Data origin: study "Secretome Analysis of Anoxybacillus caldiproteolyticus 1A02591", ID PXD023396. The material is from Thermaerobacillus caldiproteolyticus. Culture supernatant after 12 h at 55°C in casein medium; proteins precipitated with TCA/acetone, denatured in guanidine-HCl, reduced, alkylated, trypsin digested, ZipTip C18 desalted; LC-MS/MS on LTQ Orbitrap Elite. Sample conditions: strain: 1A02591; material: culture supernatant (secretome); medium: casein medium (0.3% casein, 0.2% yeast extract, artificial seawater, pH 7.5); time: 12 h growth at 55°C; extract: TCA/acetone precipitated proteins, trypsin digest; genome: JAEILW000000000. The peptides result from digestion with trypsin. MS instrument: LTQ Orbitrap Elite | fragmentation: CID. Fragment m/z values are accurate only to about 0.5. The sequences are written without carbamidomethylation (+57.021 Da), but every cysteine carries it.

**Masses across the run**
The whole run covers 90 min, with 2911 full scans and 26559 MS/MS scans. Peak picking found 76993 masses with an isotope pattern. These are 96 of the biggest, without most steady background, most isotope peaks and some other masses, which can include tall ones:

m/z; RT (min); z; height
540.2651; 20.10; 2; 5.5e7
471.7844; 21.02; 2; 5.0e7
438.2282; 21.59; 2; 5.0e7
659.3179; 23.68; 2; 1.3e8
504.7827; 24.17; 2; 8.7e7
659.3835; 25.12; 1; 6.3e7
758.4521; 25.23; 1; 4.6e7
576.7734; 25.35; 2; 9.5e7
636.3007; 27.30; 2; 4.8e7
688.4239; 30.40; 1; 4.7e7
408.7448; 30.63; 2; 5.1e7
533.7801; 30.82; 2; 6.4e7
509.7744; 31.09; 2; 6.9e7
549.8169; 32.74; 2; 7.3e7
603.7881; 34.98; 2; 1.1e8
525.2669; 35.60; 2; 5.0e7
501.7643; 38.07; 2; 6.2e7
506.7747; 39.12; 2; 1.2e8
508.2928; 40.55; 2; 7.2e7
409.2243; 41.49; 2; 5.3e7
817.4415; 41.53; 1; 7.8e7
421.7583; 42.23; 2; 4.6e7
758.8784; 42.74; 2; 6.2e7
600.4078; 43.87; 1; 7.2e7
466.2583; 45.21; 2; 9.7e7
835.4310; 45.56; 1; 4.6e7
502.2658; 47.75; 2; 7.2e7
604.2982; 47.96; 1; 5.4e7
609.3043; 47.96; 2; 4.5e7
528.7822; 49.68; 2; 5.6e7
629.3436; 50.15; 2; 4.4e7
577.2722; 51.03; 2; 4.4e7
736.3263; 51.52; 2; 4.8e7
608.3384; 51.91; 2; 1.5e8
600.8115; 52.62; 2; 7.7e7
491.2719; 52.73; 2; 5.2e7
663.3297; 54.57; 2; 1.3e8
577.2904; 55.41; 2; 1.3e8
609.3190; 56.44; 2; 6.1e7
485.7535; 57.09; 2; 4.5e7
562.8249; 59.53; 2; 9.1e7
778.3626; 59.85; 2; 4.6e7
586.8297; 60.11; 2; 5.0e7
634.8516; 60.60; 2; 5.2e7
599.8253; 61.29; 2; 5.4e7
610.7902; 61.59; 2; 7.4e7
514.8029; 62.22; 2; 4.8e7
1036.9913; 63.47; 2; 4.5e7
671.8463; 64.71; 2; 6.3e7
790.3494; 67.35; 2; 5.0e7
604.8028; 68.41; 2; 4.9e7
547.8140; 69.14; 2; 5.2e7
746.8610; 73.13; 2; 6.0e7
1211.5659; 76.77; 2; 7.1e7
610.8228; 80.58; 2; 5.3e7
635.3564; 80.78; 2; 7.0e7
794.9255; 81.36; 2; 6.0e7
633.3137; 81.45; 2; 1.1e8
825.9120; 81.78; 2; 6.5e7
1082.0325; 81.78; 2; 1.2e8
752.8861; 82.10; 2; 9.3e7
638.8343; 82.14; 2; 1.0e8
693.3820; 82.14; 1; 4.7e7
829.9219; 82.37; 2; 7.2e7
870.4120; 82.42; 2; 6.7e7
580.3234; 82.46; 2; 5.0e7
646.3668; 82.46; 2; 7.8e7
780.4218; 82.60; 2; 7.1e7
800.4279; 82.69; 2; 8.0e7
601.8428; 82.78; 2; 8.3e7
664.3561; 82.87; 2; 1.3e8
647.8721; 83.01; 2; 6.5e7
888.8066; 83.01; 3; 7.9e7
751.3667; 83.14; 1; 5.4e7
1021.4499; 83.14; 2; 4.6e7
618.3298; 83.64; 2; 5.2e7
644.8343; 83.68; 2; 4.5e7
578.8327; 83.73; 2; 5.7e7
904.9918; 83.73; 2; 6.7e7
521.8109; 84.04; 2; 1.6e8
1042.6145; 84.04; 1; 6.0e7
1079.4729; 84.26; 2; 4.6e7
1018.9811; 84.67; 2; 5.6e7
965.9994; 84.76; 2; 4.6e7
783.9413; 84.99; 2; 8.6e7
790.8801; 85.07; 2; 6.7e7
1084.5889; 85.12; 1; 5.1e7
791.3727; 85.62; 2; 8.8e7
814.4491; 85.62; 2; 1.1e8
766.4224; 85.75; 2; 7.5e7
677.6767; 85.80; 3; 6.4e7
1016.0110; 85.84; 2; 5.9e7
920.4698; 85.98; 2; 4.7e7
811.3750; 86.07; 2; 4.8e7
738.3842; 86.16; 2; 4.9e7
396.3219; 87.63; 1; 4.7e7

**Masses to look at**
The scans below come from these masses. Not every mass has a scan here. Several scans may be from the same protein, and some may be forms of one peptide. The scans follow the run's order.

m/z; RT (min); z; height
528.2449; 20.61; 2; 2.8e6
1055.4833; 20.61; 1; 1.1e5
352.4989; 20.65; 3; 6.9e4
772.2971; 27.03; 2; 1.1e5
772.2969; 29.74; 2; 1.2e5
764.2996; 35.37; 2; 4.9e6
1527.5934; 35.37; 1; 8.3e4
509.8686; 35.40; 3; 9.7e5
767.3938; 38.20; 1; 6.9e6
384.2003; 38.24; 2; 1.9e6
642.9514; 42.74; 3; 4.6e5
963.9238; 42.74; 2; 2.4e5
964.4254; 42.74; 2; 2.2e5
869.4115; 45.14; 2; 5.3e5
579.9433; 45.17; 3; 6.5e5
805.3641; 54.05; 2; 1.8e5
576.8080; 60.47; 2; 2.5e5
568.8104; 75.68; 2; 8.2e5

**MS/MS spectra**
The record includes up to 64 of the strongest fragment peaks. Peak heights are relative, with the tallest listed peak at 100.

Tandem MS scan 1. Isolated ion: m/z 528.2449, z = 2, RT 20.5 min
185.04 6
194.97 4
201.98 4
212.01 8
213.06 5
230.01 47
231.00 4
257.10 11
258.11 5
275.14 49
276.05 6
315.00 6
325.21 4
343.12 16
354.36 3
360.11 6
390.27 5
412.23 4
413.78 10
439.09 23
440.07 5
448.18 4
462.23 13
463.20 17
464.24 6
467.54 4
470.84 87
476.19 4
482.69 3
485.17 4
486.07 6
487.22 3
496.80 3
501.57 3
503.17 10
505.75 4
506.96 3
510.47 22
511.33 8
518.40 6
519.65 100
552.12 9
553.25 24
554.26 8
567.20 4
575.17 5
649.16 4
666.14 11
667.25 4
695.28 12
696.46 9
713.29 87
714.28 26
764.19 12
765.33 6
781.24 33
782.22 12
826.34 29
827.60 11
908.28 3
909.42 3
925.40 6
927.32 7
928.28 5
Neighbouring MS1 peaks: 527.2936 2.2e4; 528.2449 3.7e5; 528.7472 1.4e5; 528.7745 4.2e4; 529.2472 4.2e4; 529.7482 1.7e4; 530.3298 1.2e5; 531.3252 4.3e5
First choice: DNICYDKK
P(correct): 99%
From: Phosphoglycerol transferase MdoB-like AlkP superfamily enzyme (HNR31_000223, A0A7W0BWI9, Thermaerobacillus caldiproteolyticus)
Fragment matches:
185.04 6 none
194.97 4 none
201.98 4 a_2
212.01 8 b_2-H2O
213.06 5 none
230.01 47 b_2
231.00 4 none
257.10 11 y_2-H2O
258.11 5 none
275.14 49 y_2
276.05 6 none
315.00 6 none
325.21 4 b_3-H2O
343.12 16 b_3
354.36 3 none
360.11 6 none
390.27 5 y_3
412.23 4 none
413.78 10 y_6 2+
439.09 23 none
440.07 5 none
448.18 4 none
462.23 13 none
463.20 17 none
464.24 6 none
467.54 4 none
470.84 87 y_7 2+
476.19 4 none
482.69 3 none
485.17 4 b_4-H2O
486.07 6 b_4-NH3
487.22 3 none
496.80 3 none
501.57 3 none
503.17 10 b_4
505.75 4 none
506.96 3 none
510.47 22 none
511.33 8 none
518.40 6 none
519.65 100 p-H2O 2+
552.12 9 none
553.25 24 y_4
554.26 8 y_4 isotope
567.20 4 none
575.17 5 none
649.16 4 b_5-NH3
666.14 11 b_5
667.25 4 b_5 isotope
695.28 12 y_5-H2O
696.46 9 none
713.29 87 y_5
714.28 26 y_5 isotope
764.19 12 b_6-NH3
765.33 6 b_6-NH3 isotope
781.24 33 b_6
782.22 12 b_6 isotope
826.34 29 y_6
827.60 11 none
908.28 3 none
909.42 3 none
925.40 6 none
927.32 7 none
928.28 5 none

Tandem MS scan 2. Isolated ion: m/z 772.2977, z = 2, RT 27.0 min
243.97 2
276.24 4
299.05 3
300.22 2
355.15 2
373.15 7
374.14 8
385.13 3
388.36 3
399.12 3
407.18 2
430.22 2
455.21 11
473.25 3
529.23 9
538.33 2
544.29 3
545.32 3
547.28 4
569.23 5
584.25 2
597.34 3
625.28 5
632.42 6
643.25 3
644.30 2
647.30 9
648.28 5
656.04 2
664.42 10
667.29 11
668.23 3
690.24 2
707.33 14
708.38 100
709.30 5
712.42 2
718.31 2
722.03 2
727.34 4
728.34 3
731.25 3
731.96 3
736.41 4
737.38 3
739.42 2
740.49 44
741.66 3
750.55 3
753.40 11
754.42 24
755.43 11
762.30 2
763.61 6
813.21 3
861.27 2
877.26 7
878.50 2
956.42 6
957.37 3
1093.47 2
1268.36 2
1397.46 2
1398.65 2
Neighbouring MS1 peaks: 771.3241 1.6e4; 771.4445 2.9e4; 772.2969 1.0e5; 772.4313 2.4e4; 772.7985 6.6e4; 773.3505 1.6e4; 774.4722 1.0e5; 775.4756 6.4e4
First choice: TDM(ox)SHCEPYMEK
P(correct): 99%
From: Phosphoglycerol transferase MdoB-like AlkP superfamily enzyme (HNR31_000223, A0A7W0BWI9, Thermaerobacillus caldiproteolyticus)
Fragment matches:
243.97 2 none
276.24 4 y_2
299.05 3 none
300.22 2 none
355.15 2 none
373.15 7 none
374.14 8 none
385.13 3 none
388.36 3 none
399.12 3 none
407.18 2 y_3
430.22 2 none
455.21 11 none
473.25 3 none
529.23 9 none
538.33 2 none
544.29 3 none
545.32 3 none
547.28 4 y_8 2+
569.23 5 none
584.25 2 none
597.34 3 none
625.28 5 none
632.42 6 none
643.25 3 none
644.30 2 none
647.30 9 none
648.28 5 none
656.04 2 none
664.42 10 y_10 2+
667.29 11 y_5
668.23 3 y_5 isotope
690.24 2 none
707.33 14 none
708.38 100 none
709.30 5 none
712.42 2 none
718.31 2 none
722.03 2 none
727.34 4 none
728.34 3 none
731.25 3 none
731.96 3 none
736.41 4 none
737.38 3 none
739.42 2 none
740.49 44 none
741.66 3 none
750.55 3 none
753.40 11 none
754.42 24 none
755.43 11 none
762.30 2 none
763.61 6 none
813.21 3 none
861.27 2 none
877.26 7 b_7
878.50 2 none
956.42 6 none
957.37 3 none
1093.47 2 y_8
1268.36 2 b_10
1397.46 2 b_11
1398.65 2 none

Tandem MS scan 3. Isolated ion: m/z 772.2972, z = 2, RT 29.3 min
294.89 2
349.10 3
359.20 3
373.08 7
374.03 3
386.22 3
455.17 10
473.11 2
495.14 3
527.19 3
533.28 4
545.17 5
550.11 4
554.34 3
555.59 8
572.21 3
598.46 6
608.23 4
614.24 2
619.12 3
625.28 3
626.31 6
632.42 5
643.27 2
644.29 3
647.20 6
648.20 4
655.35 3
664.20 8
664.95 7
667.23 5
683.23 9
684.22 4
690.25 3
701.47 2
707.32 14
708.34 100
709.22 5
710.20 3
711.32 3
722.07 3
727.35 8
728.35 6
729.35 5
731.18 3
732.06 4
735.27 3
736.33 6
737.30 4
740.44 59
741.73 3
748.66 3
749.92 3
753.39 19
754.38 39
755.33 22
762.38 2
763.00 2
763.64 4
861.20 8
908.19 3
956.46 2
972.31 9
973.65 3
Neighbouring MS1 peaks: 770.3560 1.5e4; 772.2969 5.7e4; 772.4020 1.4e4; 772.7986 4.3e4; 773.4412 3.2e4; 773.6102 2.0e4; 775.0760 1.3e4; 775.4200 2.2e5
First choice: TDMSHCEPYM(ox)EK
P(correct): 90%
From: Phosphoglycerol transferase MdoB-like AlkP superfamily enzyme (HNR31_000223, A0A7W0BWI9, Thermaerobacillus caldiproteolyticus)
Fragment matches:
294.89 2 none
349.10 3 none
359.20 3 none
373.08 7 none
374.03 3 none
386.22 3 none
455.17 10 none
473.11 2 none
495.14 3 none
527.19 3 none
533.28 4 none
545.17 5 none
550.11 4 none
554.34 3 none
555.59 8 none
572.21 3 b_5
598.46 6 none
608.23 4 none
614.24 2 none
619.12 3 none
625.28 3 none
626.31 6 none
632.42 5 none
643.27 2 none
644.29 3 none
647.20 6 none
648.20 4 none
655.35 3 none
664.20 8 none
664.95 7 none
667.23 5 none
683.23 9 y_5
684.22 4 y_5 isotope
690.25 3 none
701.47 2 none
707.32 14 none
708.34 100 none
709.22 5 none
710.20 3 none
711.32 3 none
722.07 3 none
727.35 8 none
728.35 6 none
729.35 5 none
731.18 3 none
732.06 4 b_6
735.27 3 none
736.33 6 none
737.30 4 none
740.44 59 none
741.73 3 none
748.66 3 none
749.92 3 none
753.39 19 none
754.38 39 none
755.33 22 none
762.38 2 none
763.00 2 none
763.64 4 none
861.20 8 b_7
908.19 3 none
956.46 2 none
972.31 9 y_7
973.65 3 none

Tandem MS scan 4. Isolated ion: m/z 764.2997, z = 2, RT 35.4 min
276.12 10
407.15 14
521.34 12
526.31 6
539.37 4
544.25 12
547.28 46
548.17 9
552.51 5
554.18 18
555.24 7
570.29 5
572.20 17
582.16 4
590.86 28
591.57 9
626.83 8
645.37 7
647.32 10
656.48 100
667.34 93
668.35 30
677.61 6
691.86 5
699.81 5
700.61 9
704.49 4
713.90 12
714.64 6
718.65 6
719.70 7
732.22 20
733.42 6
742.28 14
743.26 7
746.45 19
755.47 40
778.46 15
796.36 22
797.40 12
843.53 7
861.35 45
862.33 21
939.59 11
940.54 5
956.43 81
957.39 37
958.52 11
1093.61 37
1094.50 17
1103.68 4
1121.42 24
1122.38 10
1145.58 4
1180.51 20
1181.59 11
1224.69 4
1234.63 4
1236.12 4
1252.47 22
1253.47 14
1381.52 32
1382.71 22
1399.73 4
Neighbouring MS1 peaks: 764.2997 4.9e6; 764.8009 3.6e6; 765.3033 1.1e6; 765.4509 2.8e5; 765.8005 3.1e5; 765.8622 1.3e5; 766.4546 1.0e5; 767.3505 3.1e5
Against scan 3, this peptide measures about 15.99 Da lighter. Shared peaks include that scan's b_5, b_6 and b_7. Moved by the same mass: scan 3's y_5 to 667.34, y_7 to 956.43.
First choice: TDMSHCEPYMEK
P(correct): 99%
From: Phosphoglycerol transferase MdoB-like AlkP superfamily enzyme (HNR31_000223, A0A7W0BWI9, Thermaerobacillus caldiproteolyticus)
Fragment matches:
276.12 10 y_2
407.15 14 y_3 or a_4
521.34 12 none
526.31 6 none
539.37 4 none
544.25 12 a_5
547.28 46 y_8 2+
548.17 9 none
552.51 5 none
554.18 18 b_5-H2O
555.24 7 none
570.29 5 y_4
572.20 17 b_5
582.16 4 none
590.86 28 y_9 2+
591.57 9 none
626.83 8 b_10 2+
645.37 7 none
647.32 10 y_10-H2O 2+
656.48 100 y_10 2+
667.34 93 y_5
668.35 30 y_5 isotope
677.61 6 none
691.86 5 none
699.81 5 none
700.61 9 none
704.49 4 none
713.90 12 y_11 2+
714.64 6 none
718.65 6 none
719.70 7 none
732.22 20 b_6
733.42 6 b_6 isotope
742.28 14 none
743.26 7 none
746.45 19 none
755.47 40 p-H2O 2+
778.46 15 y_6-H2O
796.36 22 y_6
797.40 12 y_6 isotope
843.53 7 none
861.35 45 b_7
862.33 21 b_7 isotope
939.59 11 none
940.54 5 none
956.43 81 y_7
957.39 37 y_7 isotope
958.52 11 none
1093.61 37 y_8
1094.50 17 y_8 isotope
1103.68 4 none
1121.42 24 b_9
1122.38 10 b_9 isotope
1145.58 4 none
1180.51 20 y_9
1181.59 11 y_9 isotope
1224.69 4 none
1234.63 4 none
1236.12 4 none
1252.47 22 b_10
1253.47 14 b_10 isotope
1381.52 32 b_11
1382.71 22 b_11 isotope
1399.73 4 none

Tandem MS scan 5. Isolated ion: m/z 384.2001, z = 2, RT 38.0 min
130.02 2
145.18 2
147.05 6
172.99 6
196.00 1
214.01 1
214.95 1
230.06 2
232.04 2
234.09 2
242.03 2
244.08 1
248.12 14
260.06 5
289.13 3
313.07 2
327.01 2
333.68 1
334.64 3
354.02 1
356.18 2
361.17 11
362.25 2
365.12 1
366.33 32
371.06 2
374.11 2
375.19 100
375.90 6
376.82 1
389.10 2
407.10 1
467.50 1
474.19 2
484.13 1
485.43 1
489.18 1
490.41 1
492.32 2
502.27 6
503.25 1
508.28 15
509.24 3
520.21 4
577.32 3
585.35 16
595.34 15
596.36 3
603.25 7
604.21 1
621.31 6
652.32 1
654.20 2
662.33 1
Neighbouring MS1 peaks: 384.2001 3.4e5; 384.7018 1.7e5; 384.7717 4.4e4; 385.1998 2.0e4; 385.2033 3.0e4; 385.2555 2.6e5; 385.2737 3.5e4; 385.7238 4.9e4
First choice: DGSFITK
P(correct): 99%
From: Phosphoglycerol transferase MdoB-like AlkP superfamily enzyme (HNR31_000223, A0A7W0BWI9, Thermaerobacillus caldiproteolyticus)
Fragment matches:
130.02 2 none
145.18 2 a_2
147.05 6 y_1
172.99 6 b_2
196.00 1 none
214.01 1 none
214.95 1 none
230.06 2 y_2-H2O
232.04 2 none
234.09 2 none
242.03 2 b_3-H2O
244.08 1 none
248.12 14 y_2
260.06 5 b_3
289.13 3 none
313.07 2 none
327.01 2 none
333.68 1 none
334.64 3 none
354.02 1 none
356.18 2 none
361.17 11 y_3
362.25 2 y_3 isotope
365.12 1 none
366.33 32 none
371.06 2 none
374.11 2 none
375.19 100 p-H2O 2+
375.90 6 none
376.82 1 none
389.10 2 none
407.10 1 none
467.50 1 none
474.19 2 none
484.13 1 none
485.43 1 none
489.18 1 none
490.41 1 none
492.32 2 none
502.27 6 b_5-H2O
503.25 1 b_5-H2O isotope
508.28 15 y_4
509.24 3 y_4 isotope
520.21 4 b_5
577.32 3 y_5-H2O
585.35 16 none
595.34 15 y_5
596.36 3 y_5 isotope
603.25 7 b_6-H2O
604.21 1 b_6-H2O isotope
621.31 6 b_6
652.32 1 none
654.20 2 none
662.33 1 none

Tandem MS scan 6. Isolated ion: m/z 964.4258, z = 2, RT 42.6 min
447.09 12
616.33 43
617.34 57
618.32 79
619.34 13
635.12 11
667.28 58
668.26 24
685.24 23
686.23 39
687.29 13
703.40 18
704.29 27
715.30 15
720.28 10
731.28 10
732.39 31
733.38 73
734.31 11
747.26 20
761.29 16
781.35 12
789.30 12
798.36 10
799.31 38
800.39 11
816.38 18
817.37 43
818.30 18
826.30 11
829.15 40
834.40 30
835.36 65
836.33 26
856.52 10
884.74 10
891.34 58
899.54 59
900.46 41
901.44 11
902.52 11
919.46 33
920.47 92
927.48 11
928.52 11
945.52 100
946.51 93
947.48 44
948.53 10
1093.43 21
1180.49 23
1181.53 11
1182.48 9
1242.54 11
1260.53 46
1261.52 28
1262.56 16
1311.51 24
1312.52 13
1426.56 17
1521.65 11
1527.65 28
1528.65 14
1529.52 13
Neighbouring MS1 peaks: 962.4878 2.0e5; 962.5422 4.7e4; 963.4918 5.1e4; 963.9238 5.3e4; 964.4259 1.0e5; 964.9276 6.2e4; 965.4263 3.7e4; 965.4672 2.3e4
First choice: TGLKTDMSHCEPYMEK picked at isotope +1
P(correct): 99%
From: Phosphoglycerol transferase MdoB-like AlkP superfamily enzyme (HNR31_000223, A0A7W0BWI9, Thermaerobacillus caldiproteolyticus)
Fragment matches:
447.09 12 none
616.33 43 b_6
617.34 57 none
618.32 79 none
619.34 13 none
635.12 11 none
667.28 58 y_5
668.26 24 y_5 isotope
685.24 23 none
686.23 39 none
687.29 13 none
703.40 18 none
704.29 27 none
715.30 15 none
720.28 10 none
731.28 10 none
732.39 31 none
733.38 73 none
734.31 11 none
747.26 20 b_7
761.29 16 none
781.35 12 none
789.30 12 none
798.36 10 none
799.31 38 none
800.39 11 none
816.38 18 b_8-H2O
817.37 43 b_8-NH3 or b_14-H2O 2+
818.30 18 none
826.30 11 b_14 2+
829.15 40 none
834.40 30 b_8
835.36 65 none
836.33 26 none
856.52 10 none
884.74 10 none
891.34 58 none
899.54 59 none
900.46 41 none
901.44 11 none
902.52 11 none
919.46 33 none
920.47 92 none
927.48 11 none
928.52 11 none
945.52 100 none
946.51 93 none
947.48 44 none
948.53 10 none
1093.43 21 y_8
1180.49 23 y_9
1181.53 11 y_9 isotope
1182.48 9 none
1242.54 11 b_11-H2O
1260.53 46 b_11
1261.52 28 b_11 isotope
1262.56 16 none
1311.51 24 y_10
1312.52 13 y_10 isotope
1426.56 17 y_11
1521.65 11 none
1527.65 28 y_12
1528.65 14 y_12 isotope
1529.52 13 none

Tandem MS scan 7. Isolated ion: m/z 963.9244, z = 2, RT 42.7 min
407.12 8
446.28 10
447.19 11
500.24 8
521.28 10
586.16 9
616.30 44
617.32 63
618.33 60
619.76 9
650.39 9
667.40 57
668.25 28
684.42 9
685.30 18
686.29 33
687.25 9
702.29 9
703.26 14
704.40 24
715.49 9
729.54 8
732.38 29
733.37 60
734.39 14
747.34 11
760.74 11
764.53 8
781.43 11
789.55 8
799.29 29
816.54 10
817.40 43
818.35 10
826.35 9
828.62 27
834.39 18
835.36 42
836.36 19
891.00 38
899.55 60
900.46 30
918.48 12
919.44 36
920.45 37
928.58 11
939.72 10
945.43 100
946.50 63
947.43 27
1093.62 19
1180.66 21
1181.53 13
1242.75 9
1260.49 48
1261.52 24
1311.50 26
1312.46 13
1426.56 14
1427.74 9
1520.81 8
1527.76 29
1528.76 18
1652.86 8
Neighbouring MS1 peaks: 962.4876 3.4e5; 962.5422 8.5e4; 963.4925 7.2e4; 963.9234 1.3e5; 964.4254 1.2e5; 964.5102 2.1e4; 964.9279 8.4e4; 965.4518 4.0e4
Compared with scan 4, the neutral mass is about 399.25 Da heavier. Shared peaks include that scan's y_5. Moved by the same mass, divided by the ion's charge: that scan's b_7 to 1260.49 (b_11 here), b_10 2+ to 826.35 (b_14 2+ here).
First choice: TGLKTDMSHCEPYMEK
P(correct): 99%
From: Phosphoglycerol transferase MdoB-like AlkP superfamily enzyme (HNR31_000223, A0A7W0BWI9, Thermaerobacillus caldiproteolyticus)
Fragment matches:
407.12 8 y_3
446.28 10 none
447.19 11 none
500.24 8 none
521.28 10 none
586.16 9 none
616.30 44 b_6
617.32 63 none
618.33 60 none
619.76 9 none
650.39 9 none
667.40 57 y_5
668.25 28 y_5 isotope
684.42 9 none
685.30 18 none
686.29 33 none
687.25 9 none
702.29 9 none
703.26 14 none
704.40 24 none
715.49 9 none
729.54 8 b_7-H2O
732.38 29 none
733.37 60 none
734.39 14 none
747.34 11 b_7
760.74 11 none
764.53 8 y_12 2+
781.43 11 none
789.55 8 none
799.29 29 none
816.54 10 none
817.40 43 b_8-NH3 or b_14-H2O 2+
818.35 10 none
826.35 9 b_14 2+
828.62 27 y_13 2+
834.39 18 b_8
835.36 42 none
836.36 19 none
891.00 38 b_15 2+
899.55 60 none
900.46 30 none
918.48 12 none
919.44 36 none
920.45 37 none
928.58 11 none
939.72 10 none
945.43 100 none
946.50 63 none
947.43 27 none
1093.62 19 none
1180.66 21 none
1181.53 13 none
1242.75 9 none
1260.49 48 b_11
1261.52 24 b_11 isotope
1311.50 26 y_10
1312.46 13 y_10 isotope
1426.56 14 y_11
1427.74 9 y_11 isotope
1520.81 8 none
1527.76 29 none
1528.76 18 none
1652.86 8 none

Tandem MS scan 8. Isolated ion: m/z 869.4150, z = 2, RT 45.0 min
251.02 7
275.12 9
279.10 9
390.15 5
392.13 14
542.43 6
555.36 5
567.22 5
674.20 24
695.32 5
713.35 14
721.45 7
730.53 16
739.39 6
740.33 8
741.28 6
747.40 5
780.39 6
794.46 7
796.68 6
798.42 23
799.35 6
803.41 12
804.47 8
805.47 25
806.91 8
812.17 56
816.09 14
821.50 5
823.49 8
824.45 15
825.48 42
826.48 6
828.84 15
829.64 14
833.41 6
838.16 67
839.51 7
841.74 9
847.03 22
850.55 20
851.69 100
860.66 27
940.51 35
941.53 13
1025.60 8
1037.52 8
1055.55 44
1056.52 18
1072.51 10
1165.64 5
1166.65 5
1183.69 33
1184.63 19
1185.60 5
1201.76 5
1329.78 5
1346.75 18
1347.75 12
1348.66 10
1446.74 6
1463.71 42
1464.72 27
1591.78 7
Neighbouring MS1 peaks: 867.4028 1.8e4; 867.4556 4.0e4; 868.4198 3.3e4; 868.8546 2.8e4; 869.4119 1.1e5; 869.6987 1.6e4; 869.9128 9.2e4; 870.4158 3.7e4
Relative to scan 1, the neutral mass is about 682.34 Da heavier. The peaks in common include that scan's y_2, y_3 and y_5. Moved by the same mass, divided by the ion's charge: that scan's b_3 to 1025.60 (b_8 here), b_4 to 1185.60 (b_9 here), b_5 to 1348.66 (b_10 here), b_6 to 1463.71 (b_11 here), y_7 2+ to 812.17 (y_12 2+ here).
First choice: DYIYKDNICYDKK
P(correct): 99%
From: Phosphoglycerol transferase MdoB-like AlkP superfamily enzyme (HNR31_000223, A0A7W0BWI9, Thermaerobacillus caldiproteolyticus)
Fragment matches:
251.02 7 a_2
275.12 9 y_2
279.10 9 b_2
390.15 5 y_3
392.13 14 b_3
542.43 6 none
555.36 5 b_4
567.22 5 none
674.20 24 y_10 2+
695.32 5 y_5-H2O
713.35 14 y_5
721.45 7 y_11-H2O 2+
730.53 16 y_11 2+
739.39 6 none
740.33 8 none
741.28 6 none
747.40 5 none
780.39 6 b_6-H2O
794.46 7 none
796.68 6 none
798.42 23 b_6
799.35 6 b_6 isotope
803.41 12 none
804.47 8 none
805.47 25 none
806.91 8 none
812.17 56 y_12 2+
816.09 14 none
821.50 5 none
823.49 8 none
824.45 15 none
825.48 42 none
826.48 6 none
828.84 15 none
829.64 14 none
833.41 6 none
838.16 67 none
839.51 7 none
841.74 9 none
847.03 22 none
850.55 20 none
851.69 100 none
860.66 27 p-H2O 2+
940.51 35 y_7
941.53 13 y_7 isotope
1025.60 8 b_8
1037.52 8 y_8-H2O
1055.55 44 y_8
1056.52 18 y_8 isotope
1072.51 10 none
1165.64 5 y_9-H2O
1166.65 5 none
1183.69 33 y_9
1184.63 19 y_9 isotope
1185.60 5 b_9
1201.76 5 none
1329.78 5 y_10-NH3
1346.75 18 y_10
1347.75 12 y_10 isotope
1348.66 10 b_10
1446.74 6 b_11-NH3
1463.71 42 b_11
1464.72 27 b_11 isotope
1591.78 7 b_12

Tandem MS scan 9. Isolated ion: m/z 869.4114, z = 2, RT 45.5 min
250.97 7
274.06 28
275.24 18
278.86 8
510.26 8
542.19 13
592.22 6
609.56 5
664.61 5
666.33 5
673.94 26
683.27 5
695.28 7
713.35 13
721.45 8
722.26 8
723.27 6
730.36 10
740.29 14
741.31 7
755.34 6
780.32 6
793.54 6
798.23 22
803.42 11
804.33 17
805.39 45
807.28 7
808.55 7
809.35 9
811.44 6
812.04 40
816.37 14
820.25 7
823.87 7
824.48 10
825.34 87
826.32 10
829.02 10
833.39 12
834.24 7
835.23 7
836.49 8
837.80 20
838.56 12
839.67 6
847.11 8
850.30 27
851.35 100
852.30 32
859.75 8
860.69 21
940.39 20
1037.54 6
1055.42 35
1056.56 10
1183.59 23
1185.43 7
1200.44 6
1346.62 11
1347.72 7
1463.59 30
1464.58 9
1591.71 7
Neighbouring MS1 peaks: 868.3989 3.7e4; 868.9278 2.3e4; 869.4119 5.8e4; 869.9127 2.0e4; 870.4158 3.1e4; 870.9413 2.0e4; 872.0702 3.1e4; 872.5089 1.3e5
Same precursor as scan 8. Recurring here: scan 8's y_5, y_7, y_8, y_9, y_10, y_10 2+, y_11 2+ and y_12 2+.
First choice: DYIYKDNICYDKK
P(correct): 99%
From: Phosphoglycerol transferase MdoB-like AlkP superfamily enzyme (HNR31_000223, A0A7W0BWI9, Thermaerobacillus caldiproteolyticus)
Fragment matches:
250.97 7 a_2
274.06 28 none
275.24 18 y_2
278.86 8 none
510.26 8 none
542.19 13 none
592.22 6 y_9 2+
609.56 5 none
664.61 5 none
666.33 5 b_5-NH3
673.94 26 y_10 2+
683.27 5 b_5
695.28 7 y_5-H2O
713.35 13 y_5
721.45 8 y_11-H2O 2+
722.26 8 none
723.27 6 none
730.36 10 y_11 2+
740.29 14 none
741.31 7 none
755.34 6 none
780.32 6 b_6-H2O
793.54 6 none
798.23 22 b_6
803.42 11 none
804.33 17 none
805.39 45 none
807.28 7 none
808.55 7 none
809.35 9 y_6-NH3
811.44 6 none
812.04 40 y_12 2+
816.37 14 none
820.25 7 none
823.87 7 none
824.48 10 none
825.34 87 none
826.32 10 none
829.02 10 none
833.39 12 none
834.24 7 none
835.23 7 none
836.49 8 none
837.80 20 none
838.56 12 none
839.67 6 none
847.11 8 none
850.30 27 none
851.35 100 none
852.30 32 none
859.75 8 none
860.69 21 p-H2O 2+
940.39 20 y_7
1037.54 6 y_8-H2O
1055.42 35 y_8
1056.56 10 y_8 isotope
1183.59 23 y_9
1185.43 7 b_9
1200.44 6 none
1346.62 11 y_10
1347.72 7 y_10 isotope
1463.59 30 b_11
1464.58 9 b_11 isotope
1591.71 7 b_12

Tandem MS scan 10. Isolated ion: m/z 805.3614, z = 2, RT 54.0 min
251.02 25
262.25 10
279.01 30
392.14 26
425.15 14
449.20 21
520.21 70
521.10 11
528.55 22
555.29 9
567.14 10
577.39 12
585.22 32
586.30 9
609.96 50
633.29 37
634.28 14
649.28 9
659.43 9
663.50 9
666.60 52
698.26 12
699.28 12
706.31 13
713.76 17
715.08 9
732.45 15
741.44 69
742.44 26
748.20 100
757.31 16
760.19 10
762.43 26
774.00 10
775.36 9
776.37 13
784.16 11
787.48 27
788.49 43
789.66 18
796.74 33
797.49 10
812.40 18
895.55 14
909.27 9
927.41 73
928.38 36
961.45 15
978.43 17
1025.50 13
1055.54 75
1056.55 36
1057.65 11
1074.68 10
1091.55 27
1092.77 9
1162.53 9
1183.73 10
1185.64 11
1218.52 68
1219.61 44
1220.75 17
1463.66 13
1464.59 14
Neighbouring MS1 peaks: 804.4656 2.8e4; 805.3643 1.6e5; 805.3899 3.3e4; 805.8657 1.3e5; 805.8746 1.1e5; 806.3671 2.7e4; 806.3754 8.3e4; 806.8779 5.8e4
Against scan 9, this peptide measures about 128.10 Da lighter. The peaks in common include that scan's b_9 and b_11. Shifted by that mass: scan 9's b_5 to 555.29 (b_4 here), y_5 to 585.22 (y_4 here), y_7 to 812.40 (y_6 here), y_8 to 927.41 (y_7 here), y_9 to 1055.54 (y_8 here).
First choice: DYIYKDNICYDK
P(correct): 99%
From: Phosphoglycerol transferase MdoB-like AlkP superfamily enzyme (HNR31_000223, A0A7W0BWI9, Thermaerobacillus caldiproteolyticus)
Fragment matches:
251.02 25 a_2
262.25 10 y_2
279.01 30 b_2
392.14 26 b_3
425.15 14 y_3
449.20 21 none
520.21 70 none
521.10 11 none
528.55 22 none
555.29 9 b_4
567.14 10 y_4-H2O
577.39 12 none
585.22 32 y_4
586.30 9 y_4 isotope
609.96 50 y_9 2+
633.29 37 none
634.28 14 none
649.28 9 none
659.43 9 none
663.50 9 none
666.60 52 y_10 2+
698.26 12 y_5
699.28 12 none
706.31 13 none
713.76 17 none
715.08 9 none
732.45 15 b_11 2+
741.44 69 none
742.44 26 none
748.20 100 y_11 2+
757.31 16 none
760.19 10 none
762.43 26 none
774.00 10 none
775.36 9 none
776.37 13 none
784.16 11 none
787.48 27 none
788.49 43 none
789.66 18 none
796.74 33 p-H2O 2+
797.49 10 none
812.40 18 y_6
895.55 14 none
909.27 9 none
927.41 73 y_7
928.38 36 y_7 isotope
961.45 15 none
978.43 17 none
1025.50 13 b_8
1055.54 75 y_8
1056.55 36 y_8 isotope
1057.65 11 none
1074.68 10 none
1091.55 27 none
1092.77 9 none
1162.53 9 none
1183.73 10 none
1185.64 11 b_9
1218.52 68 y_9
1219.61 44 y_9 isotope
1220.75 17 none
1463.66 13 b_11
1464.59 14 b_11 isotope

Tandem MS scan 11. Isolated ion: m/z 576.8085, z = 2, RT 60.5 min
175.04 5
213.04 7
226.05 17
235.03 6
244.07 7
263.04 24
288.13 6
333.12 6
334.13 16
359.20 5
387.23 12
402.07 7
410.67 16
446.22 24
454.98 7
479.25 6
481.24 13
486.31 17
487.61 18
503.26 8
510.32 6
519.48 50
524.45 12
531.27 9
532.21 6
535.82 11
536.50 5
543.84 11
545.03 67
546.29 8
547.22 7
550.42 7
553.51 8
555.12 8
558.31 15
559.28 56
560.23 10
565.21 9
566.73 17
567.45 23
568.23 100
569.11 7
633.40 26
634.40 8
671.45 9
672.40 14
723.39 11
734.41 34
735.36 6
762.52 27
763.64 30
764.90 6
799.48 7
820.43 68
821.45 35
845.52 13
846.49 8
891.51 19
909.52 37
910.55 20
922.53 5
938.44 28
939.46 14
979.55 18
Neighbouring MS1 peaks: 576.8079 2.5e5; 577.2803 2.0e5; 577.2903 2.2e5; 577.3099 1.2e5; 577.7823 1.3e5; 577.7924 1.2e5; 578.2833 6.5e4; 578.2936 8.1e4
First choice: DKM(ox)EFVVLR
P(correct): 99%
From: Phosphoglycerol transferase MdoB-like AlkP superfamily enzyme (HNR31_000223, A0A7W0BWI9, Thermaerobacillus caldiproteolyticus)
Fragment matches:
175.04 5 y_1
213.04 7 none
226.05 17 b_2-H2O
235.03 6 none
244.07 7 b_2
263.04 24 none
288.13 6 y_2
333.12 6 none
334.13 16 none
359.20 5 none
387.23 12 y_3
402.07 7 none
410.67 16 none
446.22 24 none
454.98 7 none
479.25 6 none
481.24 13 none
486.31 17 y_4
487.61 18 none
503.26 8 b_4-NH3
510.32 6 none
519.48 50 y_8 2+
524.45 12 none
531.27 9 none
532.21 6 none
535.82 11 none
536.50 5 none
543.84 11 none
545.03 67 none
546.29 8 none
547.22 7 none
550.42 7 none
553.51 8 none
555.12 8 none
558.31 15 none
559.28 56 none
560.23 10 none
565.21 9 none
566.73 17 none
567.45 23 none
568.23 100 p-H2O 2+
569.11 7 none
633.40 26 y_5
634.40 8 y_5 isotope
671.45 9 none
672.40 14 none
723.39 11 none
734.41 34 none
735.36 6 none
762.52 27 y_6
763.64 30 none
764.90 6 none
799.48 7 none
820.43 68 none
821.45 35 none
845.52 13 none
846.49 8 none
891.51 19 y_7-H2O
909.52 37 y_7
910.55 20 y_7 isotope
922.53 5 none
938.44 28 none
939.46 14 none
979.55 18 none

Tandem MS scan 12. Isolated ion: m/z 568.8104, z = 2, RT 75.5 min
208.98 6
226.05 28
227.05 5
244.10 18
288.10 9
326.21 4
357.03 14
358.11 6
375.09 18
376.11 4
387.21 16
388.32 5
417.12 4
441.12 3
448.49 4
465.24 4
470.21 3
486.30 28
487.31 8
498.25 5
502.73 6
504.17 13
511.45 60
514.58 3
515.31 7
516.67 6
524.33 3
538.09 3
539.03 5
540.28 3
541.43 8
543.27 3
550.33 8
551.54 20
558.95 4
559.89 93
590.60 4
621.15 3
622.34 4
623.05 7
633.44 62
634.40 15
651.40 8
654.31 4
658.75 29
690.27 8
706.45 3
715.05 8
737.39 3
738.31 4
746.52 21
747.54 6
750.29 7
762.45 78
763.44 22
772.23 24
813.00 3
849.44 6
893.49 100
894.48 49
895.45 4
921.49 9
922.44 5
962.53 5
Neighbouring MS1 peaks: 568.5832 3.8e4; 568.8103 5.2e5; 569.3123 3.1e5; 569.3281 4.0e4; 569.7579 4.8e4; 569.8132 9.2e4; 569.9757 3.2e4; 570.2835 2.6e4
Compared with scan 11, this peptide measures about 16.00 Da lighter. The peaks in common include that scan's b_2, y_2, y_3, y_4, y_5 and y_6. Shifted by that mass, divided by the ion's charge: scan 11's y_7 to 893.49, y_8 2+ to 511.45.
First choice: DKMEFVVLR
P(correct): 99%
From: Phosphoglycerol transferase MdoB-like AlkP superfamily enzyme (HNR31_000223, A0A7W0BWI9, Thermaerobacillus caldiproteolyticus)
Fragment matches:
208.98 6 none
226.05 28 b_2-H2O
227.05 5 none
244.10 18 b_2
288.10 9 y_2
326.21 4 none
357.03 14 b_3-H2O
358.11 6 none
375.09 18 b_3
376.11 4 b_3 isotope
387.21 16 y_3
388.32 5 y_3 isotope
417.12 4 none
441.12 3 none
448.49 4 none
465.24 4 none
470.21 3 none
486.30 28 y_4
487.31 8 y_4 isotope
498.25 5 none
502.73 6 none
504.17 13 b_4
511.45 60 y_8 2+
514.58 3 none
515.31 7 none
516.67 6 none
524.33 3 none
538.09 3 none
539.03 5 none
540.28 3 none
541.43 8 none
543.27 3 none
550.33 8 none
551.54 20 none
558.95 4 none
559.89 93 p-H2O 2+
590.60 4 none
621.15 3 none
622.34 4 none
623.05 7 none
633.44 62 y_5
634.40 15 y_5 isotope
651.40 8 none
654.31 4 none
658.75 29 none
690.27 8 none
706.45 3 none
715.05 8 none
737.39 3 none
738.31 4 none
746.52 21 none
747.54 6 none
750.29 7 b_6
762.45 78 y_6
763.44 22 y_6 isotope
772.23 24 none
813.00 3 none
849.44 6 b_7
893.49 100 y_7
894.48 49 y_7 isotope
895.45 4 none
921.49 9 none
922.44 5 none
962.53 5 b_8

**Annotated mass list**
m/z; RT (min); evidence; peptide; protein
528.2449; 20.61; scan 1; DNICYDKK; Phosphoglycerol transferase MdoB-like AlkP superfamily enzyme (A0A7W0BWI9)
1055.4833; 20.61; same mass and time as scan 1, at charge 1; DNICYDKK; Phosphoglycerol transferase MdoB-like AlkP superfamily enzyme (A0A7W0BWI9)
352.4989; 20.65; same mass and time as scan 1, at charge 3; DNICYDKK; Phosphoglycerol transferase MdoB-like AlkP superfamily enzyme (A0A7W0BWI9)
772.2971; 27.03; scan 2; TDM(ox)SHCEPYMEK; Phosphoglycerol transferase MdoB-like AlkP superfamily enzyme (A0A7W0BWI9)
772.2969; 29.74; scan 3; TDMSHCEPYM(ox)EK; Phosphoglycerol transferase MdoB-like AlkP superfamily enzyme (A0A7W0BWI9)
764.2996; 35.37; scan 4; TDMSHCEPYMEK; Phosphoglycerol transferase MdoB-like AlkP superfamily enzyme (A0A7W0BWI9)
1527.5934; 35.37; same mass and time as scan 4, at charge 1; TDMSHCEPYMEK; Phosphoglycerol transferase MdoB-like AlkP superfamily enzyme (A0A7W0BWI9)
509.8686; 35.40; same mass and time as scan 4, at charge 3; TDMSHCEPYMEK; Phosphoglycerol transferase MdoB-like AlkP superfamily enzyme (A0A7W0BWI9)
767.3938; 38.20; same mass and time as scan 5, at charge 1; DGSFITK; Phosphoglycerol transferase MdoB-like AlkP superfamily enzyme (A0A7W0BWI9)
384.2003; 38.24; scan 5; DGSFITK; Phosphoglycerol transferase MdoB-like AlkP superfamily enzyme (A0A7W0BWI9)
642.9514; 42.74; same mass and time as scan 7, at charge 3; TGLKTDMSHCEPYMEK; Phosphoglycerol transferase MdoB-like AlkP superfamily enzyme (A0A7W0BWI9)
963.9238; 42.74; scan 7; TGLKTDMSHCEPYMEK; Phosphoglycerol transferase MdoB-like AlkP superfamily enzyme (A0A7W0BWI9)
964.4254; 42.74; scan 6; TGLKTDMSHCEPYMEK picked at isotope +1; Phosphoglycerol transferase MdoB-like AlkP superfamily enzyme (A0A7W0BWI9)
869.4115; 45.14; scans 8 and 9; DYIYKDNICYDKK; Phosphoglycerol transferase MdoB-like AlkP superfamily enzyme (A0A7W0BWI9)
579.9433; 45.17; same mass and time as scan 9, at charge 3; DYIYKDNICYDKK; Phosphoglycerol transferase MdoB-like AlkP superfamily enzyme (A0A7W0BWI9)
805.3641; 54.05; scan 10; DYIYKDNICYDK; Phosphoglycerol transferase MdoB-like AlkP superfamily enzyme (A0A7W0BWI9)
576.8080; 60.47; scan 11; DKM(ox)EFVVLR; Phosphoglycerol transferase MdoB-like AlkP superfamily enzyme (A0A7W0BWI9)
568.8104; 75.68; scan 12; DKMEFVVLR; Phosphoglycerol transferase MdoB-like AlkP superfamily enzyme (A0A7W0BWI9)

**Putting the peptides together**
- Scans 1, 2, 3, 4, 5, 6, 7, 8, 9, 10, 11 and 12: 7 peptides of Phosphoglycerol transferase MdoB-like AlkP superfamily enzyme (HNR31_000223, A0A7W0BWI9, Thermaerobacillus caldiproteolyticus). These scans cover residues 553-597 of its 619 residues.